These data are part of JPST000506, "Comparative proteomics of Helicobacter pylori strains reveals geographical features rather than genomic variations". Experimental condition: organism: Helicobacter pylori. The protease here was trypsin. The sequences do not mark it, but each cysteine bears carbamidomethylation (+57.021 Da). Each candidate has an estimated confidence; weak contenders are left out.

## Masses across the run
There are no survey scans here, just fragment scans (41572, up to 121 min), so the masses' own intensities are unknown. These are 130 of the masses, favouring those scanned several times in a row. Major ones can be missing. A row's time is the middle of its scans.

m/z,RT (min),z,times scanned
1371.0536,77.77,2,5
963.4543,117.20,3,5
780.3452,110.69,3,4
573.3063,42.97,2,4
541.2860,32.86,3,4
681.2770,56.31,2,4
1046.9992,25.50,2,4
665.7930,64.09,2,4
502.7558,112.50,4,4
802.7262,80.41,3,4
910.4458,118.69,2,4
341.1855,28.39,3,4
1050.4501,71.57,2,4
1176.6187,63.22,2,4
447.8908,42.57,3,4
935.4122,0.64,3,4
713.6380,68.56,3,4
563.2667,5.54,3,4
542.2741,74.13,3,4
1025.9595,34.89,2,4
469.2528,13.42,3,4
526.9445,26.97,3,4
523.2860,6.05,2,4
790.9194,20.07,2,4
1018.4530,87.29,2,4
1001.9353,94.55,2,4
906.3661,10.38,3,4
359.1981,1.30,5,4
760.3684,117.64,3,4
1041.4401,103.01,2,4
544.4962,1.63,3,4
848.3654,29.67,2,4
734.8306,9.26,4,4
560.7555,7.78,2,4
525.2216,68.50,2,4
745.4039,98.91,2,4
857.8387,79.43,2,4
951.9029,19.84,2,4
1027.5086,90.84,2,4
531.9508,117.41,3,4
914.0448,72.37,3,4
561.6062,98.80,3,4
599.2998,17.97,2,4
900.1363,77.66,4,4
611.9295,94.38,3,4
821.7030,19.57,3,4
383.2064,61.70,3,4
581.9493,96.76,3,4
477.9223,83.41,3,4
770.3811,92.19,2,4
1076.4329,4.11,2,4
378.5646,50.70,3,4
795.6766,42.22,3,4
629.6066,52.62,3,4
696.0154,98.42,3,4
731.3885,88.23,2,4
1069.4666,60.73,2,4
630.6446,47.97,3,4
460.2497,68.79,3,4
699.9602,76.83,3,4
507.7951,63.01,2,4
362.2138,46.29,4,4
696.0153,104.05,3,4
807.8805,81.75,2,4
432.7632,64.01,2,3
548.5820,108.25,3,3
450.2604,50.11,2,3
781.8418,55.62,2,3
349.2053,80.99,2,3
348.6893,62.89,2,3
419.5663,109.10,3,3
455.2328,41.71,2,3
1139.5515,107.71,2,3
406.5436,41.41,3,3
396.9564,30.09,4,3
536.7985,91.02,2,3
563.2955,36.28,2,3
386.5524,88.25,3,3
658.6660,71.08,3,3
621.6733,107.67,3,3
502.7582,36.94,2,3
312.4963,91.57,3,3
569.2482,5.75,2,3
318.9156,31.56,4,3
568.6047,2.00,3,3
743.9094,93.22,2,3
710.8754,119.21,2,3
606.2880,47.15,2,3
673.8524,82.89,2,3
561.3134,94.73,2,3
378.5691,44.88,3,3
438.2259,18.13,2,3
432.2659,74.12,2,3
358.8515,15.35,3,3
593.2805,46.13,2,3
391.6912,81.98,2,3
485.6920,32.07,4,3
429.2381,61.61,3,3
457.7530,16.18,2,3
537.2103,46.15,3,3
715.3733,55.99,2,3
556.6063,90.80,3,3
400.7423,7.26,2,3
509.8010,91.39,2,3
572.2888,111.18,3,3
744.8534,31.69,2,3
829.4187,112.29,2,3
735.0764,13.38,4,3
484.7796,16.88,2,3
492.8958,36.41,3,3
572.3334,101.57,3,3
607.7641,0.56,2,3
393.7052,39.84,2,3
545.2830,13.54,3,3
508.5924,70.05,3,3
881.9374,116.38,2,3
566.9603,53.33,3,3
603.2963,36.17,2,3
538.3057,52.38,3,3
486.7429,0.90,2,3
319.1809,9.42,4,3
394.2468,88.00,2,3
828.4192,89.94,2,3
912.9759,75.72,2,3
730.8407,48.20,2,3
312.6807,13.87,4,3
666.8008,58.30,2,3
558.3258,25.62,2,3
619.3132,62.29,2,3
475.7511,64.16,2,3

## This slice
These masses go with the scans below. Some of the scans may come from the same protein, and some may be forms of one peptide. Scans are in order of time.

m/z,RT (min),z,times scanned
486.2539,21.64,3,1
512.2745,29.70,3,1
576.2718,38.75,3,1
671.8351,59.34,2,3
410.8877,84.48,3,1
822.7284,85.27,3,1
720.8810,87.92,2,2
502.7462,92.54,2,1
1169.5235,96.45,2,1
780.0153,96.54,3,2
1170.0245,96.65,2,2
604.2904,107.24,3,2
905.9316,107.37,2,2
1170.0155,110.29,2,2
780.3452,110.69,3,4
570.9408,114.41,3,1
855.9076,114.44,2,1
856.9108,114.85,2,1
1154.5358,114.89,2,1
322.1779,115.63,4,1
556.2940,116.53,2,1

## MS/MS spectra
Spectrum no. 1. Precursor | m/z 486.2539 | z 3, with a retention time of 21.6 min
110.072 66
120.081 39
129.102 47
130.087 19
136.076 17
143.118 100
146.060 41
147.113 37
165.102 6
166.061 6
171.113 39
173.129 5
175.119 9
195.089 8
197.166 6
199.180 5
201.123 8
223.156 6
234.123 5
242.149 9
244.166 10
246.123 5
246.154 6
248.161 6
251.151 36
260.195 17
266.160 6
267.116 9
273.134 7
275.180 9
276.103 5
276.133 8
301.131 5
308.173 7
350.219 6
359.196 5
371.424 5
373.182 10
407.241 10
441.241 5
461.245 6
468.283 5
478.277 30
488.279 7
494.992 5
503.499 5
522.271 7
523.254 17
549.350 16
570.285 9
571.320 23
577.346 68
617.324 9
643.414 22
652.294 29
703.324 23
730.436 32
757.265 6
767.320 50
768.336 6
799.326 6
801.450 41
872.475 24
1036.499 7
Best candidate: AVIHGVIDEM(+15.99)QTK
Conf.: very high
Next best: n/a
Source protein: a variant or close relative of Hop family outer membrane protein HopI (hopI, A0AAE7P8B7)
Fragment ions: 143.12 a2; 577.35 b6; 110.07 H immonium; 767.32 y6; 129.10 y1-H2O; 171.11 b2; 147.11 y1; 251.15 internal IH; 478.28 b5; 652.29 y5; 703.32 y6-CH4SO; 130.09 y1-NH3; 523.25 y4; 549.35 a6; 407.24 internal VIHG; 195.09 internal HG; 308.17 internal IHG; 1036.50 y9; 223.16 internal IH-CO; 248.16 y2; 350.22 internal VIH; 276.10 internal M(+15.99)Q; 359.20 y3-NH3

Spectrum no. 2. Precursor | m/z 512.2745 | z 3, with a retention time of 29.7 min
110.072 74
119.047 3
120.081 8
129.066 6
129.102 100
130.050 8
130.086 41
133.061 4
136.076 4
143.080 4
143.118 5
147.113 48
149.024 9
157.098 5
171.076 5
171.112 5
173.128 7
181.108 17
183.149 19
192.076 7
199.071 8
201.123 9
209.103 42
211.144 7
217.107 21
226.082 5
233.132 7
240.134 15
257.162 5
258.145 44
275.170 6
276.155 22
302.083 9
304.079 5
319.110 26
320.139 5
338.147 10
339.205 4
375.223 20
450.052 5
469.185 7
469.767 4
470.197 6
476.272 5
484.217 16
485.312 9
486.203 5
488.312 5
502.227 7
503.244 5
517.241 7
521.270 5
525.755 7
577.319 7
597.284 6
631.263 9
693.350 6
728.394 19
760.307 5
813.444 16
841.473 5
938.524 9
Best candidate: HAEMKPLENPIQK
Conf.: very high
Next best: n/a
Source protein: Glycolate oxidase iron-sulfur subunit (HG562_03575, A0AAE7P7R3)
Fragment ions: 129.10 y1-H2O; 110.07 H immonium; 147.11 y1; 258.15 y2-NH3; 209.10 b2; 130.09 y1-NH3; 728.39 y6; 183.15 internal PL-CO; 181.11 a2; 338.15 b3; 938.52 y8; 485.31 y4; 525.76 b9²⁺; 211.14 internal PL; 517.24 b9-NH3²⁺; 469.19 b4; 597.28 b5; 275.17 y2; 257.16 y2-H2O; 320.14 b3-H2O; 841.47 y7; 469.77 y8²⁺; 339.21 internal PIQ

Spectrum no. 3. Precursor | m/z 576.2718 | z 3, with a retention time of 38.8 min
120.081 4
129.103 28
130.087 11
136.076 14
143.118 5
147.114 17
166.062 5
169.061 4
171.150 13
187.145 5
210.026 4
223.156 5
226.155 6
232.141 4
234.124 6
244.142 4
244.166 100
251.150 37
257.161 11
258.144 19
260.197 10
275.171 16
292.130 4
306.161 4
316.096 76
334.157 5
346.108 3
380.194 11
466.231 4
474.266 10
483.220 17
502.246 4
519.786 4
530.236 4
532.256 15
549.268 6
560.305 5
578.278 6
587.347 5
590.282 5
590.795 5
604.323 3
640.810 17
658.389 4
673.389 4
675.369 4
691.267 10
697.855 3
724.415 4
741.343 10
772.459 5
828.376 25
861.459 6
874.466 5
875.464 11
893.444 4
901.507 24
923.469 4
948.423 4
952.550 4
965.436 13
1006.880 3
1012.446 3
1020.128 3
Best candidate: EGM(+15.99)LTTIHSYTSDQK
Conf.: very high
Next best: n/a
Source protein: Glyceraldehyde-3-phosphate dehydrogenase (gapA, P55971)
Fragment ions: 316.10 b3-H2O; 129.10 y1-H2O; 828.38 y7; 258.14 y2-NH3; 640.81 y11²⁺; 147.11 y1; 483.22 y8²⁺; 275.17 y2; 136.08 Y immonium; 965.44 y8; 257.16 y2-H2O; 130.09 y1-NH3; 741.34 y6; 578.28 y5; 590.28 y10²⁺; 169.06 b2-H2O
Probably co-isolated: LHEVLANDLK (2+), giving 251.15 b2; 260.20 y2; 380.19 b3; 560.31 y5; 673.39 y6; 772.46 y7

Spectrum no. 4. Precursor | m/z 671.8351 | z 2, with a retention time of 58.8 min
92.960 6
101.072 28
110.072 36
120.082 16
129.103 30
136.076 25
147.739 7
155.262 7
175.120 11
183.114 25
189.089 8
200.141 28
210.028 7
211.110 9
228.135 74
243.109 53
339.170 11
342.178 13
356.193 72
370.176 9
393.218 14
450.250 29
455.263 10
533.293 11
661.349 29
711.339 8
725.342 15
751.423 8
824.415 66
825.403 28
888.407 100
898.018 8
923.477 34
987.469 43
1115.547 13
Best candidate: INQVYQM(+15.99)GFAR
Conf.: very high
Next best: n/a
Source protein: a variant or close relative of Hop family outer membrane protein HopI (hopI, A0AAE7P8B7)
Fragment ions: 888.41 y7; 228.14 b2; 356.19 b3; 243.11 internal NQ; 987.47 y8; 923.48 y8-CH4SO; 450.25 y4; 101.07 Q immonium; 200.14 a2; 136.08 Y immonium; 120.08 F immonium; 725.34 y6; 342.18 internal NQV; 1115.55 y9; 175.12 y1; 339.17 b3-NH3; 455.26 b4; 211.11 b2-NH3

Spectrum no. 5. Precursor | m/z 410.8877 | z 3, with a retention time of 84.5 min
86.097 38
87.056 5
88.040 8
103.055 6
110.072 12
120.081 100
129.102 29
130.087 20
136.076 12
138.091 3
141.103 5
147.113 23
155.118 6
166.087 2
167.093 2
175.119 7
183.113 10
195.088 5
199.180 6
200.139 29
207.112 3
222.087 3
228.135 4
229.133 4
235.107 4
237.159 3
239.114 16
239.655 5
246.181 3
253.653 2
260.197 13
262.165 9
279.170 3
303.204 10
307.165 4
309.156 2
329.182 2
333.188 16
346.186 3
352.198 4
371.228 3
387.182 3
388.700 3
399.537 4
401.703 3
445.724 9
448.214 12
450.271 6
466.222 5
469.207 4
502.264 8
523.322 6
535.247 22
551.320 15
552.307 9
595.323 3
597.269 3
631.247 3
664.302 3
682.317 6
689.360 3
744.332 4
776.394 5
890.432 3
Best candidate: NLLNSHYEIK
Conf.: very high
Next best: n/a
Source protein: Glycolate oxidase iron-sulfur subunit (HG562_03575, A0AAE7P7R3)
Fragment ions: 86.10 L/I immonium; 129.10 y1-H2O; 200.14 a2; 147.11 y1; 130.09 y1-NH3; 260.20 y2; 136.08 Y immonium; 110.07 H immonium; 445.72 y7²⁺; 552.31 y4; 502.26 y8²⁺; 87.06 a1; 776.39 y6; 228.14 b2; 890.43 y7; 388.70 y6²⁺; 689.36 y5; 371.23 y3-H2O

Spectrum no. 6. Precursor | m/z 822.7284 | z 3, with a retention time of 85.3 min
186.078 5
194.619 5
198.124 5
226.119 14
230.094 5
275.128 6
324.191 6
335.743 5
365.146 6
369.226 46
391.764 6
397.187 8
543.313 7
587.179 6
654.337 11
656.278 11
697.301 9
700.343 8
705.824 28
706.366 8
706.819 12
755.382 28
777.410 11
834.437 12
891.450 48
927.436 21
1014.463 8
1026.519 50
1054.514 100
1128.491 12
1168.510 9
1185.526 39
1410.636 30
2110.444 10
Best candidate: RCLLYAGGYPKGNSGDTGNNPPR isolated at M+2
Conf.: high
Next best: n/a
Source protein: Hop family outer membrane protein HopI (hopI, A0AAE7P8B7)
Fragment ions: 1054.51 b9; 1026.52 a9; 891.45 b8; 369.23 y3; 1185.53 y12; 755.38 y7; 927.44 y9; 834.44 b7; 1128.49 y11; 777.41 b6; 654.34 y6; 1168.51 y12-NH3; 1014.46 y10; 706.37 b5; 543.31 b4

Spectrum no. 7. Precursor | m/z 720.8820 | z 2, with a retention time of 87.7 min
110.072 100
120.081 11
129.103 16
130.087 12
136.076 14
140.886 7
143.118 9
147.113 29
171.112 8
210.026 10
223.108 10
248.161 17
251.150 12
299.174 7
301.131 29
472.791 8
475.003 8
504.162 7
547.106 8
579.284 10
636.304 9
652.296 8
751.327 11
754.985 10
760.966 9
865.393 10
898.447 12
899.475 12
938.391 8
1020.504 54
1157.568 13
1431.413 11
Compared with scan 1, this peptide measures about 15.99 Da lighter. The peaks in common include scan 1's b2, y1 and y2. Moved by the same mass: that scan's y5 to 636.30, y6 to 751.33, y9 to 1020.50.
Best candidate: AVIHGVIDEMQTK
Conf.: very high
Next best: n/a
Source protein: a variant or close relative of Hop family outer membrane protein HopI (hopI, A0AAE7P8B7)
Fragment ions: 110.07 H immonium; 1020.50 y9; 147.11 y1; 248.16 y2; 129.10 y1-H2O; 1157.57 y10; 130.09 y1-NH3; 251.15 internal IH; 751.33 y6; 579.28 y10²⁺; 143.12 a2; 636.30 y5; 171.11 b2

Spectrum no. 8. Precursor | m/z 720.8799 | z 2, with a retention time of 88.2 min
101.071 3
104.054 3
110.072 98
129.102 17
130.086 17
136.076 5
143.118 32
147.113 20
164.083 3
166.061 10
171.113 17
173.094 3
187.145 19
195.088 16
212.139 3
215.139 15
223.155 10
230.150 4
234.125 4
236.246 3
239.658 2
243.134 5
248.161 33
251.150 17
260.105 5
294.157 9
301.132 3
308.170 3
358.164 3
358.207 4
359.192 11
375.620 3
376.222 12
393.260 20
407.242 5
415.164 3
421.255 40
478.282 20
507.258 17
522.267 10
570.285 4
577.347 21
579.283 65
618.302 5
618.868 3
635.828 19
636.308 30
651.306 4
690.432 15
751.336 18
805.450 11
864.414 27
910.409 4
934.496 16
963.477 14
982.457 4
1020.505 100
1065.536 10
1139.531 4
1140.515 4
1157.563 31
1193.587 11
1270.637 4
The same precursor as scan 7. The peaks in common include scan 7's b2, y1, y2, y5, y6, y9, y10 and y10²⁺.
Best candidate: AVIHGVIDEMQTK
Conf.: very high
Next best: n/a
Source protein: a variant or close relative of Hop family outer membrane protein HopI (hopI, A0AAE7P8B7)
Fragment ions: 1020.51 y9; 110.07 H immonium; 579.28 y10²⁺; 421.26 b4; 248.16 y2; 143.12 a2; 1157.56 y10; 636.31 y5; 864.41 y7; 577.35 b6; 478.28 b5; 393.26 a4; 147.11 y1; 635.83 y11²⁺; 751.34 y6; 507.26 y4; 129.10 y1-H2O; 171.11 b2; 251.15 internal IH; 130.09 y1-NH3; 195.09 internal HG; 934.50 b9; 690.43 b7; 963.48 y8; 376.22 y3; 1193.59 b11; 805.45 b8; 359.19 y3-NH3; 1065.54 b10; 223.16 internal IH-CO; 294.16 internal HGV; 407.24 internal VIHG; 260.11 internal MQ; 618.30 y5-H2O; 230.15 y2-H2O; 1270.64 y11; 570.29 y10-H2O²⁺; 1140.52 y10-NH3; 1139.53 y10-H2O; 358.21 y3-H2O; 358.16 internal IDE; 308.17 internal IHG; 104.05 M immonium; 101.07 Q immonium

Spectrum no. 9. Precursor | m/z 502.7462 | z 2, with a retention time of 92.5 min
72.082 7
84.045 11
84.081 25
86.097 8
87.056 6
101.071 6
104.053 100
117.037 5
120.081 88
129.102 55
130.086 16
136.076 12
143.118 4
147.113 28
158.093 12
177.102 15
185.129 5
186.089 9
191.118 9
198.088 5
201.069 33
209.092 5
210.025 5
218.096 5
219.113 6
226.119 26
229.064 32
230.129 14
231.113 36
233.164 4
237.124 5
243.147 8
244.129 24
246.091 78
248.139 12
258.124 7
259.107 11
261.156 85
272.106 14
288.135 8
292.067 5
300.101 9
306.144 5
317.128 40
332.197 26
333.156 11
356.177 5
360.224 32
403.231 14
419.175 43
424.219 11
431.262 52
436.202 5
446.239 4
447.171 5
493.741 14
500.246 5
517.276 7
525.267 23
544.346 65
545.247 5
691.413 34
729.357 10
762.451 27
Best candidate: QFGFTYNK
Conf.: very high
Next best: n/a
Source protein: Hop family outer membrane protein HopI (hopI, A0AAE7P8B7)
Fragment ions: 120.08 F immonium; 261.16 y2; 129.10 y1-H2O; 147.11 y1; 84.08 K-NH3 immonium; 244.13 y2-NH3; 525.27 y4; 130.09 y1-NH3; 493.74 p-H2O²⁺; 136.08 Y immonium; 248.14 a2; 333.16 b3; 259.11 b2-NH3; 424.22 y3; 84.05 Q-NH3 immonium; 729.36 y6; 288.14 internal GFT-H2O; 243.15 y2-H2O; 258.12 b2-H2O; 87.06 N immonium; 101.07 a1; 306.14 internal GFT; 356.18 y6-H2O²⁺

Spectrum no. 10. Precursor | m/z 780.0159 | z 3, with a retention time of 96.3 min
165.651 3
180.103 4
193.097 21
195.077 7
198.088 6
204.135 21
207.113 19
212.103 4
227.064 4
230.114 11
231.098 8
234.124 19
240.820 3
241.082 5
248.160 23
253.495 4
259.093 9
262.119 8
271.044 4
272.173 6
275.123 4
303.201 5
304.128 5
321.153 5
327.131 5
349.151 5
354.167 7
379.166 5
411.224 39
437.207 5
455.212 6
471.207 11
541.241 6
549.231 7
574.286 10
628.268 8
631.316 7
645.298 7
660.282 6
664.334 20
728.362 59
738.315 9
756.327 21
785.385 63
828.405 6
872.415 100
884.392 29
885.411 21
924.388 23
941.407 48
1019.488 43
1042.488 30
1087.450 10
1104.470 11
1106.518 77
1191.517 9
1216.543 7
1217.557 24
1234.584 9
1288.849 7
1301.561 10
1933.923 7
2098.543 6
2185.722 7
Best candidate: APNGSNSQQGYQSFSGPGYYTK
Conf.: very high
Next best: n/a
Source protein: Hop family outer membrane protein HopI (hopI, A0AAE7P8B7)
Fragment ions: 872.42 y8; 1106.52 y10; 785.39 y7; 728.36 y6; 941.41 b10; 1019.49 y9; 411.22 y3; 884.39 b9; 1217.56 y11-NH3; 248.16 y2; 924.39 b10-NH3; 756.33 b8; 1104.47 b11; 1087.45 b11-NH3; 574.29 y4; 1301.56 b13-H2O; 738.32 b8-H2O; 1234.58 y11; 628.27 b7; 631.32 y5; 541.24 b6; 349.15 internal QGY; 212.10 internal PN

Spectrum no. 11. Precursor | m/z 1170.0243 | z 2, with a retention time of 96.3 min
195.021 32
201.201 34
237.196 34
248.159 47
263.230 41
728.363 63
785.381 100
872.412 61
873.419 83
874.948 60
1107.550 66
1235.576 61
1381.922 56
Best candidate: APNGSNSQQGYQSFSGPGYYTK isolated at M+1
Conf.: low
Next best: APNGSDSQQGYQSFSGPGYYTK [very low]
The fragments do not clearly separate these candidates.
Source protein: Hop family outer membrane protein HopI (hopI, A0AAE7P8B7), if the peptide is right
Fragment ions for the first candidate: 785.38 y7; 873.42 y8 iso1; 728.36 y6; 872.41 y8; 248.16 y2

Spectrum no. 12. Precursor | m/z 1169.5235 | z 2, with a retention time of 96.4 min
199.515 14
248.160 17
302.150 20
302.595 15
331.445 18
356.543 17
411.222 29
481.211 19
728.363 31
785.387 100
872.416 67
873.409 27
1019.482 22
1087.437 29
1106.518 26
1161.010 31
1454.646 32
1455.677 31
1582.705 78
The same neutral mass as scan 10, in a different charge state and at about the same time. Recurring here: scan 10's y2, y3, y6, y7, y8, y9 and y10.
Best candidate: APNGSNSQQGYQSFSGPGYYTK
Conf.: high
Next best: n/a
Source protein: Hop family outer membrane protein HopI (hopI, A0AAE7P8B7)
Fragment ions: 785.39 y7; 1582.71 y14; 872.42 y8; 1454.65 y13; 728.36 y6; 1161.01 p-NH3²⁺; 411.22 y3; 1087.44 b11-NH3; 1106.52 y10; 1019.48 y9; 481.21 internal PGYY; 248.16 y2

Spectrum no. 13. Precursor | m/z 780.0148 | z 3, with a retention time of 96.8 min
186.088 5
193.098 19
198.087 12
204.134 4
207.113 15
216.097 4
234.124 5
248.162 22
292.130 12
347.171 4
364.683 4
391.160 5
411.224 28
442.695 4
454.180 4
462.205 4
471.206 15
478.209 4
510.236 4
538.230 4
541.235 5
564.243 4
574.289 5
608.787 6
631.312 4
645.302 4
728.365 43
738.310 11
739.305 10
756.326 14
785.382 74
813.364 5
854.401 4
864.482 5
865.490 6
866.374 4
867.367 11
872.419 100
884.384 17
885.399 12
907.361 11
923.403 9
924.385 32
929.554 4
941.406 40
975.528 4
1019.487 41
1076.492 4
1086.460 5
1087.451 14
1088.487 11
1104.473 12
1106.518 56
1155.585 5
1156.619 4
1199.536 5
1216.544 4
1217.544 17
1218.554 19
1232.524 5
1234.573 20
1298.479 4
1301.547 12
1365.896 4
Same precursor as scan 10. The peaks in common include that scan's y4, y5, y6, y7, y8, y9, y10 and y11.
Best candidate: APNGSNSQQGYQSFSGPGYYTK
Conf.: very high
Next best: n/a
Source protein: Hop family outer membrane protein HopI (hopI, A0AAE7P8B7)
Fragment ions: 872.42 y8; 785.38 y7; 1106.52 y10; 728.37 y6; 1019.49 y9; 941.41 b10; 924.39 b10-NH3; 411.22 y3; 248.16 y2; 1234.57 y11; 1218.55 y11-NH3 iso1; 884.38 b9; 1217.54 y11-NH3; 1087.45 b11-NH3; 756.33 b8; 292.13 internal YQ; 1104.47 b11; 1301.55 b13-H2O; 198.09 internal SQ-H2O; 867.37 b9-NH3; 1088.49 y10-H2O; 738.31 b8-H2O; 739.31 b8-NH3; 923.40 b10-H2O; 608.79 y11-H2O²⁺; 186.09 internal QG; 574.29 y4; 1086.46 b11-H2O; 541.24 b6; 1232.52 b12; 1216.54 y11-H2O; 854.40 y8-H2O; 1076.49 y20-H2O²⁺; 631.31 y5; 510.24 y9²⁺; 364.68 y6²⁺; 216.10 internal SQ; 866.37 b9-H2O

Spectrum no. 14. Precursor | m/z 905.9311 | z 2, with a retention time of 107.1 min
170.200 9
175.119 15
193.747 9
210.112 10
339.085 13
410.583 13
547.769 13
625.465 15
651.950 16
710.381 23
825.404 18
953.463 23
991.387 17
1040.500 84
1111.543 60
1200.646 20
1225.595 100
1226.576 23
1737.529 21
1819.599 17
Best candidate: VDNSGLNASQDASTYIR
Conf.: high
Next best: n/a
Source protein: Hop family outer membrane protein HopI (hopI, A0AAE7P8B7)
Fragment ions: 1225.60 y11; 1040.50 y9; 1111.54 y10; 953.46 y8; 710.38 y6; 825.40 y7; 175.12 y1; 547.77 y10-NH3²⁺

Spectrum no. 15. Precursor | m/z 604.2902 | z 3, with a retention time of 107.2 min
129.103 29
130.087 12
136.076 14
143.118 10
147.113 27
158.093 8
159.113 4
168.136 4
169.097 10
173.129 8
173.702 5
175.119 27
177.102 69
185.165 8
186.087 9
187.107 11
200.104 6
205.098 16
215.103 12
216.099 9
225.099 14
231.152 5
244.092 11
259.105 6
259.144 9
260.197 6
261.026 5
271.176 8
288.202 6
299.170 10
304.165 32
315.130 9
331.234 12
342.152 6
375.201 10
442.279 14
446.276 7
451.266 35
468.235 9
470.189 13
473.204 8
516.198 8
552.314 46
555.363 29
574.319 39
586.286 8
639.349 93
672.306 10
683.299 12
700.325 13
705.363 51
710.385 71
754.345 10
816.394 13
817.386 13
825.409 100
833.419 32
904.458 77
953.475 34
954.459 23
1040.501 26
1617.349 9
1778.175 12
Same neutral mass as scan 14, in a different charge state and at about the same time. The peaks in common include scan 14's y1, y6, y7, y8 and y9.
Best candidate: VDNSGLNASQDASTYIR
Conf.: very high
Next best: n/a
Source protein: Hop family outer membrane protein HopI (hopI, A0AAE7P8B7)
Fragment ions: 825.41 y7; 639.35 y5; 710.39 y6; 552.31 y4; 451.27 y3; 953.48 y8; 175.12 y1; 1040.50 y9; 136.08 Y immonium; 700.33 b7; 215.10 b2; 683.30 b7-NH3; 187.11 a2; 244.09 internal QD; 754.35 b8-NH3; 299.17 internal LNA; 315.13 internal QDA; 468.24 y8-H2O²⁺; 216.10 internal SQ; 186.09 internal NA; 271.18 y2-NH3; 158.09 y1-NH3; 473.20 b5; 586.29 b6; 288.20 y2; 259.11 internal NSG

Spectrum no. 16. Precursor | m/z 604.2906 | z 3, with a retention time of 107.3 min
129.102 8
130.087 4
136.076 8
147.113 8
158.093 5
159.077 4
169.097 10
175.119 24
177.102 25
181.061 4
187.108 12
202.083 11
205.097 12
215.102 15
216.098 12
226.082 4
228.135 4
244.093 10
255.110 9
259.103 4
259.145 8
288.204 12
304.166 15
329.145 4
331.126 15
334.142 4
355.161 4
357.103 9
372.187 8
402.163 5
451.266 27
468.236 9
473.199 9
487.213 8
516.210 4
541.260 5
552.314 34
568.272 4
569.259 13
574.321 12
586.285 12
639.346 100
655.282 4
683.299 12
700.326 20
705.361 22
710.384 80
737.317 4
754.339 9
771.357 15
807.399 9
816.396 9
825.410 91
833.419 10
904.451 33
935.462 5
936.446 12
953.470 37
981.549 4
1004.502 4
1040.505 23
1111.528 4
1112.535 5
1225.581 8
Same precursor as scan 15 and at about the same time. Recurring here: scan 15's y2, y3, y4, y5, y6, y7, y8 and y9.
Best candidate: VDNSGLNASQDASTYIR
Conf.: very high
Next best: n/a
Source protein: Hop family outer membrane protein HopI (hopI, A0AAE7P8B7)
Fragment ions: 639.35 y5; 825.41 y7; 710.38 y6; 953.47 y8; 552.31 y4; 451.27 y3; 175.12 y1; 1040.51 y9; 700.33 b7; 331.13 internal SQD; 215.10 b2; 771.36 b8; 569.26 b6-NH3; 683.30 b7-NH3; 586.29 b6; 216.10 internal SQ; 288.20 y2; 187.11 a2; 936.45 y8-NH3; 202.08 internal NS; 244.09 internal QD; 473.20 b5; 754.34 b8-NH3; 468.24 y8-H2O²⁺; 807.40 y7-H2O; 372.19 internal NSGL; 1225.58 y11; 136.08 Y immonium; 935.46 y8-H2O; 158.09 y1-NH3; 402.16 internal ASQD; 1112.54 y10 iso1; 329.15 b3; 259.10 internal NSG; 159.08 internal AS; 228.14 internal LN; 568.27 b6-H2O; 1111.53 y10
Probably co-isolated: GFVAQMGGEAIK (2+), giving 147.11 y1; 205.10 b2; 304.17 b3; 574.32 y6; 705.36 y7; 833.42 y8; 904.45 y9

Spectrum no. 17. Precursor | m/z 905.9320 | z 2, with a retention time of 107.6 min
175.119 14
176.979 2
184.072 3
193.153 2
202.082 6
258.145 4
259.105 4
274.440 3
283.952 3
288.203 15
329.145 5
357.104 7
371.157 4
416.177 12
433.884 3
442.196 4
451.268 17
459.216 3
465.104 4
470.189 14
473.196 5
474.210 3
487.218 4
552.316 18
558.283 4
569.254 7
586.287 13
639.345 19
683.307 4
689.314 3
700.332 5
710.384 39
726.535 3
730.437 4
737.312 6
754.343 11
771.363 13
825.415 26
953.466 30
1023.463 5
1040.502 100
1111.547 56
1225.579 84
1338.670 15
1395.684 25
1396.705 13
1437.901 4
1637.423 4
The same neutral mass as scan 16, in a different charge state and at about the same time. Shared peaks include scan 16's y4, y5, y6, y7, y8, y9, y10 and y11.
Best candidate: VDNSGLNASQDASTYIR
Conf.: very high
Next best: n/a
Source protein: Hop family outer membrane protein HopI (hopI, A0AAE7P8B7)
Fragment ions: 1040.50 y9; 1225.58 y11; 1111.55 y10; 710.38 y6; 953.47 y8; 825.42 y7; 1395.68 y13; 639.35 y5; 552.32 y4; 451.27 y3; 288.20 y2; 1338.67 y12; 175.12 y1; 771.36 b8; 586.29 b6; 416.18 b4; 754.34 b8-NH3; 569.25 b6-NH3; 202.08 internal NS; 329.15 b3; 700.33 b7; 1023.46 y9-NH3; 473.20 b5; 259.11 internal NSG; 683.31 b7-NH3; 258.15 internal SGL; 184.07 internal NS-H2O

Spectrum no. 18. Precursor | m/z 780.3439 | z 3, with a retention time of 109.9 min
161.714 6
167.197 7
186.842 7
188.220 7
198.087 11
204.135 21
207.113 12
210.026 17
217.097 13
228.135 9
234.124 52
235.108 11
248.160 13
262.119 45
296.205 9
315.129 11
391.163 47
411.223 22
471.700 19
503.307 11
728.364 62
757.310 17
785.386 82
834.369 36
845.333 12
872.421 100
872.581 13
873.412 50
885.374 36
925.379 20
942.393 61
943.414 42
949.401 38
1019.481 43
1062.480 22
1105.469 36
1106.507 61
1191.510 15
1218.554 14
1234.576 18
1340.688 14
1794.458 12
Best candidate: APNGSDSQQGYQSFSGPGYYTK
Conf.: very high
Next best: n/a
Source protein: Hop family outer membrane protein HopI (hopI, A0AAE7P8B7) (or a close relative)
Fragment ions: 872.42 y8; 785.39 y7; 728.36 y6; 942.39 b10; 1106.51 y10; 1019.48 y9; 885.37 b9; 1105.47 b11; 411.22 y3; 925.38 b10-NH3; 1234.58 y11; 757.31 b8; 217.10 internal SF-H2O; 248.16 y2; 207.11 internal SF-CO; 235.11 internal SF

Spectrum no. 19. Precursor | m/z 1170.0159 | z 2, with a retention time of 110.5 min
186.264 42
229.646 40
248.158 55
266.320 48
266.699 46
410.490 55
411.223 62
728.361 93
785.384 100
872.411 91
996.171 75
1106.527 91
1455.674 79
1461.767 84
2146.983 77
Same neutral mass as scan 18, at another charge. The peaks in common include scan 18's y2, y3, y6, y7, y8 and y10.
Best candidate: APNGSDSQQGYQSFSGPGYYTK
Conf.: high
Next best: n/a
Source protein: Hop family outer membrane protein HopI (hopI, A0AAE7P8B7) (or a close relative)
Fragment ions: 785.38 y7; 728.36 y6; 872.41 y8; 1106.53 y10; 411.22 y3; 248.16 y2

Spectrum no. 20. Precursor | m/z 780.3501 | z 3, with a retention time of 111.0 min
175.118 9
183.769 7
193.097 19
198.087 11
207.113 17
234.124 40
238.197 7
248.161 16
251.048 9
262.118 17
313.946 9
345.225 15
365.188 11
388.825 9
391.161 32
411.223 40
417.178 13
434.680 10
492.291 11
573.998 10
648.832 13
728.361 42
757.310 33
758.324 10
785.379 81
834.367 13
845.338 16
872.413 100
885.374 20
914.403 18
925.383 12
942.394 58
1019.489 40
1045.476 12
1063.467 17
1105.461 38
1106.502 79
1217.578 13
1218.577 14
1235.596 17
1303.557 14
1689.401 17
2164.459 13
The same neutral mass as scan 19, at another charge and at about the same time. The peaks in common include scan 19's y2, y3, y6, y7 and y8.
Best candidate: APNGSDSQQGYQSFSGPGYYTK
Conf.: high
Next best: n/a
Source protein: Hop family outer membrane protein HopI (hopI, A0AAE7P8B7) (or a close relative)
Fragment ions: 872.41 y8; 785.38 y7; 1106.50 y10; 942.39 b10; 728.36 y6; 1019.49 y9; 411.22 y3; 1105.46 b11; 757.31 b8; 885.37 b9; 248.16 y2; 925.38 b10-NH3

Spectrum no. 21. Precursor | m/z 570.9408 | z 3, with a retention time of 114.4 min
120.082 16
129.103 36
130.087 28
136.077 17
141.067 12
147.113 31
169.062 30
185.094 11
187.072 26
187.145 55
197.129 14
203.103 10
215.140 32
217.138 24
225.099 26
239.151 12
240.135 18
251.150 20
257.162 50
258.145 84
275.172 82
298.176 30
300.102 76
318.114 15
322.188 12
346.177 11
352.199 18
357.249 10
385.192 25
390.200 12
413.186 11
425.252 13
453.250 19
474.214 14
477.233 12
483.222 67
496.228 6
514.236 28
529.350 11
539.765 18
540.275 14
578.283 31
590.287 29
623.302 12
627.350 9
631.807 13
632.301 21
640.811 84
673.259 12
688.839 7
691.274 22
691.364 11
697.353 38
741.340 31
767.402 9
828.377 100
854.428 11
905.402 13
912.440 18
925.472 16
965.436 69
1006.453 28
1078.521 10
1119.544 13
Relative to scan 3, the neutral mass is about 15.99 Da lighter. The peaks in common include scan 3's y2, y5, y6, y7, y8, y8²⁺, y10²⁺ and y11²⁺.
Best candidate: EGMLTTIHSYTSDQK
Conf.: very high
Next best: n/a
Source protein: Glyceraldehyde-3-phosphate dehydrogenase (gapA, P55971)
Fragment ions: 828.38 y7; 640.81 y11²⁺; 258.15 y2-NH3; 275.17 y2; 300.10 b3-H2O; 965.44 y8; 483.22 y8²⁺; 187.15 internal LT-CO; 257.16 y2-H2O; 697.35 y12²⁺; 129.10 y1-H2O; 215.14 internal LT; 578.28 y5; 741.34 y6; 147.11 y1; 169.06 b2-H2O; 590.29 y10²⁺; 514.24 b5-H2O; 130.09 y1-NH3; 225.10 internal HS; 187.07 b2; 632.30 y11-NH3²⁺; 251.15 internal IH; 453.25 internal TTIH; 352.20 internal TIH; 539.77 y9²⁺; 136.08 Y immonium; 318.11 b3; 474.21 y8-H2O²⁺; 197.13 internal LT-H2O; 631.81 y11-H2O²⁺; 477.23 y4; 390.20 y3; 185.09 internal TT-H2O; 413.19 b4-H2O; 203.10 internal TT; 1078.52 y9; 688.84 y12-NH3²⁺

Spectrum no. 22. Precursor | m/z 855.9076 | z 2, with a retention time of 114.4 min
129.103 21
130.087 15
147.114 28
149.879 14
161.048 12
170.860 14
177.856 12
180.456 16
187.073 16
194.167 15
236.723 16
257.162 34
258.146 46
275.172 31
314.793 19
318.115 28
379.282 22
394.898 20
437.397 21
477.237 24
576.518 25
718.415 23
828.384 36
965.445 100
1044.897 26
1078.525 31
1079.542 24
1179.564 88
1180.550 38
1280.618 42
The same neutral mass as scan 21, in a different charge state and at about the same time. Recurring here: scan 21's b2, b3, y1, y2, y4, y7, y8 and y9.
Best candidate: EGMLTTIHSYTSDQK
Conf.: very high
Next best: n/a
Source protein: Glyceraldehyde-3-phosphate dehydrogenase (gapA, P55971)
Fragment ions: 965.45 y8; 1179.56 y10; 258.15 y2-NH3; 1280.62 y11; 828.38 y7; 257.16 y2-H2O; 275.17 y2; 1078.53 y9; 147.11 y1; 318.12 b3; 477.24 y4; 129.10 y1-H2O; 187.07 b2; 130.09 y1-NH3

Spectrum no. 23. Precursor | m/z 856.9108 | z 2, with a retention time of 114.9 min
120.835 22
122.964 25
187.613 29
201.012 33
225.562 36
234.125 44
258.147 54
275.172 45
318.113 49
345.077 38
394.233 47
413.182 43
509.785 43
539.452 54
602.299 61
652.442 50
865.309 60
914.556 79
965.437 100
Best candidate: EGMLTTIHSYTSDQK isolated at M+2
Conf.: low
Next best: n/a
Source protein: Glyceraldehyde-3-phosphate dehydrogenase (gapA, P55971), if the peptide is right
Fragment ions: 965.44 y8; 258.15 y2-NH3; 318.11 b3; 275.17 y2; 413.18 b4-H2O

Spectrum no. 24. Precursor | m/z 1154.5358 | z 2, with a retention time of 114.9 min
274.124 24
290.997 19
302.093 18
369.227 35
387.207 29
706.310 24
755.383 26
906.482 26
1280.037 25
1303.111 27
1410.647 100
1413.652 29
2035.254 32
Best candidate: CLLYAGGYPKGNSGDTGNNPPR
Conf.: low
Next best: n/a
Source protein: Hop family outer membrane protein HopI (hopI, A0AAE7P8B7), if the peptide is right
Fragment ions: 369.23 y3; 387.21 b3; 755.38 y7; 274.12 b2

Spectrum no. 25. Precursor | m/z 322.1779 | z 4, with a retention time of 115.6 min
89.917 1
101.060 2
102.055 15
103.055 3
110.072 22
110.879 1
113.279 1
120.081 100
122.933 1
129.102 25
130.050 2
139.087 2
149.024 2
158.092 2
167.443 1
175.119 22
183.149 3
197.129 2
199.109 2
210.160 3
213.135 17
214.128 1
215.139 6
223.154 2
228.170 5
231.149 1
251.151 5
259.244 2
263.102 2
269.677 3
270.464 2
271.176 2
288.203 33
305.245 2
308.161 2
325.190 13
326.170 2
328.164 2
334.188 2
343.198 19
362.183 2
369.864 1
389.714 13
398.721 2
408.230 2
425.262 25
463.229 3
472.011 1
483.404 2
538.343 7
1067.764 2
Best candidate: KVDFEELHLR
Conf.: very high
Next best: n/a
Source protein: Permease (B0X41_01155, A0A083YFT0)
Fragment ions: 120.08 F immonium; 288.20 y2; 425.26 y3; 110.07 H immonium; 175.12 y1; 343.20 b3; 213.14 y3²⁺; 102.06 E immonium; 389.71 y6-H2O²⁺; 325.19 b3-H2O; 538.34 y4; 251.15 internal LH; 228.17 b2; 210.16 b2-H2O; 269.68 y4²⁺; 326.17 b3-NH3; 271.18 y2-NH3; 263.10 internal DF; 158.09 y1-NH3; 223.15 internal LH-CO; 398.72 y6²⁺

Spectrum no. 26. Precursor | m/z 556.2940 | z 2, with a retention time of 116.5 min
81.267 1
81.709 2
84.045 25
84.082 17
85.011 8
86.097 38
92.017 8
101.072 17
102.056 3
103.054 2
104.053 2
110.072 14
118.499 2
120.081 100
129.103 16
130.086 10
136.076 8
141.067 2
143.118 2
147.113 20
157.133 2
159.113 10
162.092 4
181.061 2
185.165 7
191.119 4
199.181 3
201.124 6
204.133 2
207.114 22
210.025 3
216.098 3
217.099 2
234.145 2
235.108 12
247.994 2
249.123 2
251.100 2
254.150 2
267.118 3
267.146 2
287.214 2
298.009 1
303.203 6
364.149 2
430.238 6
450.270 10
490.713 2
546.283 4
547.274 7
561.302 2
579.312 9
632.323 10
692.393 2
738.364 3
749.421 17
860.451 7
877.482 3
Best candidate: FSQGIEFGVK
Conf.: very high
Next best: n/a
Source protein: Hop family outer membrane protein HopI (hopI, A0AAE7P8B7)
Fragment ions: 120.08 F immonium; 86.10 L/I immonium; 84.05 E-H2O immonium; 207.11 a2; 147.11 y1; 749.42 y7; 84.08 K-NH3 immonium; 101.07 Q immonium; 129.10 y1-H2O; 235.11 b2; 450.27 y4; 130.09 y1-NH3; 579.31 y5; 860.45 y8-NH3; 430.24 y8-H2O²⁺; 303.20 y3; 216.10 internal SQ; 102.06 E immonium; 877.48 y8; 561.30 y5-H2O; 692.39 y6; 217.10 b2-H2O

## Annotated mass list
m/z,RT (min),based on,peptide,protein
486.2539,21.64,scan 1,AVIHGVIDEM(+15.99)QTK,a variant or close relative of hopI
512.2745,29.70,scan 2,HAEMKPLENPIQK,Glycolate oxidase iron-sulfur subunit (A0AAE7P7R3)
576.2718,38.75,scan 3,EGM(+15.99)LTTIHSYTSDQK,gapA
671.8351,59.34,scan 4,INQVYQM(+15.99)GFAR,a variant or close relative of hopI
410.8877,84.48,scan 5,NLLNSHYEIK,Glycolate oxidase iron-sulfur subunit (A0AAE7P7R3)
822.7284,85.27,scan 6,RCLLYAGGYPKGNSGDTGNNPPR isolated at M+2,hopI
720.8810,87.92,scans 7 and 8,AVIHGVIDEMQTK,a variant or close relative of hopI
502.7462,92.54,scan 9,QFGFTYNK,hopI
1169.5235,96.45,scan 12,APNGSNSQQGYQSFSGPGYYTK,hopI
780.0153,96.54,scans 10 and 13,APNGSNSQQGYQSFSGPGYYTK,hopI
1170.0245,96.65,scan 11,APNGSNSQQGYQSFSGPGYYTK isolated at M+1 (uncertain),"hopI, if the peptide is right"
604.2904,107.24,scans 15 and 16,VDNSGLNASQDASTYIR,hopI
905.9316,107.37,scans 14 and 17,VDNSGLNASQDASTYIR,hopI
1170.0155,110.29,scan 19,APNGSDSQQGYQSFSGPGYYTK,hopI (or a close relative)
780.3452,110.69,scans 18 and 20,APNGSDSQQGYQSFSGPGYYTK,hopI (or a close relative)
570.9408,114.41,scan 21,EGMLTTIHSYTSDQK,gapA
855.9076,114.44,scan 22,EGMLTTIHSYTSDQK,gapA
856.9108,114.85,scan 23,EGMLTTIHSYTSDQK isolated at M+2 (uncertain),"gapA, if the peptide is right"
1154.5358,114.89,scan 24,CLLYAGGYPKGNSGDTGNNPPR (uncertain),"hopI, if the peptide is right"
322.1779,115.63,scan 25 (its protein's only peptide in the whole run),KVDFEELHLR,Permease (A0A083YFT0) (rests on one peptide)
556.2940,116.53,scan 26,FSQGIEFGVK,hopI

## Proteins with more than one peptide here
- Scans 1, 4, 6, 7, 8, 9, 10, 12, 13, 14, 15, 16, 17, 18, 19, 20 and 26: 8 peptides of Hop family outer membrane protein HopI (hopI, A0AAE7P8B7) or of its close relatives. Scans 11 and 24 may belong here too.
- Scans 2 and 5: 2 peptides of Glycolate oxidase iron-sulfur subunit (HG562_03575, A0AAE7P7R3). These scans cover residues 166-178 and 338-347 of its 429 residues.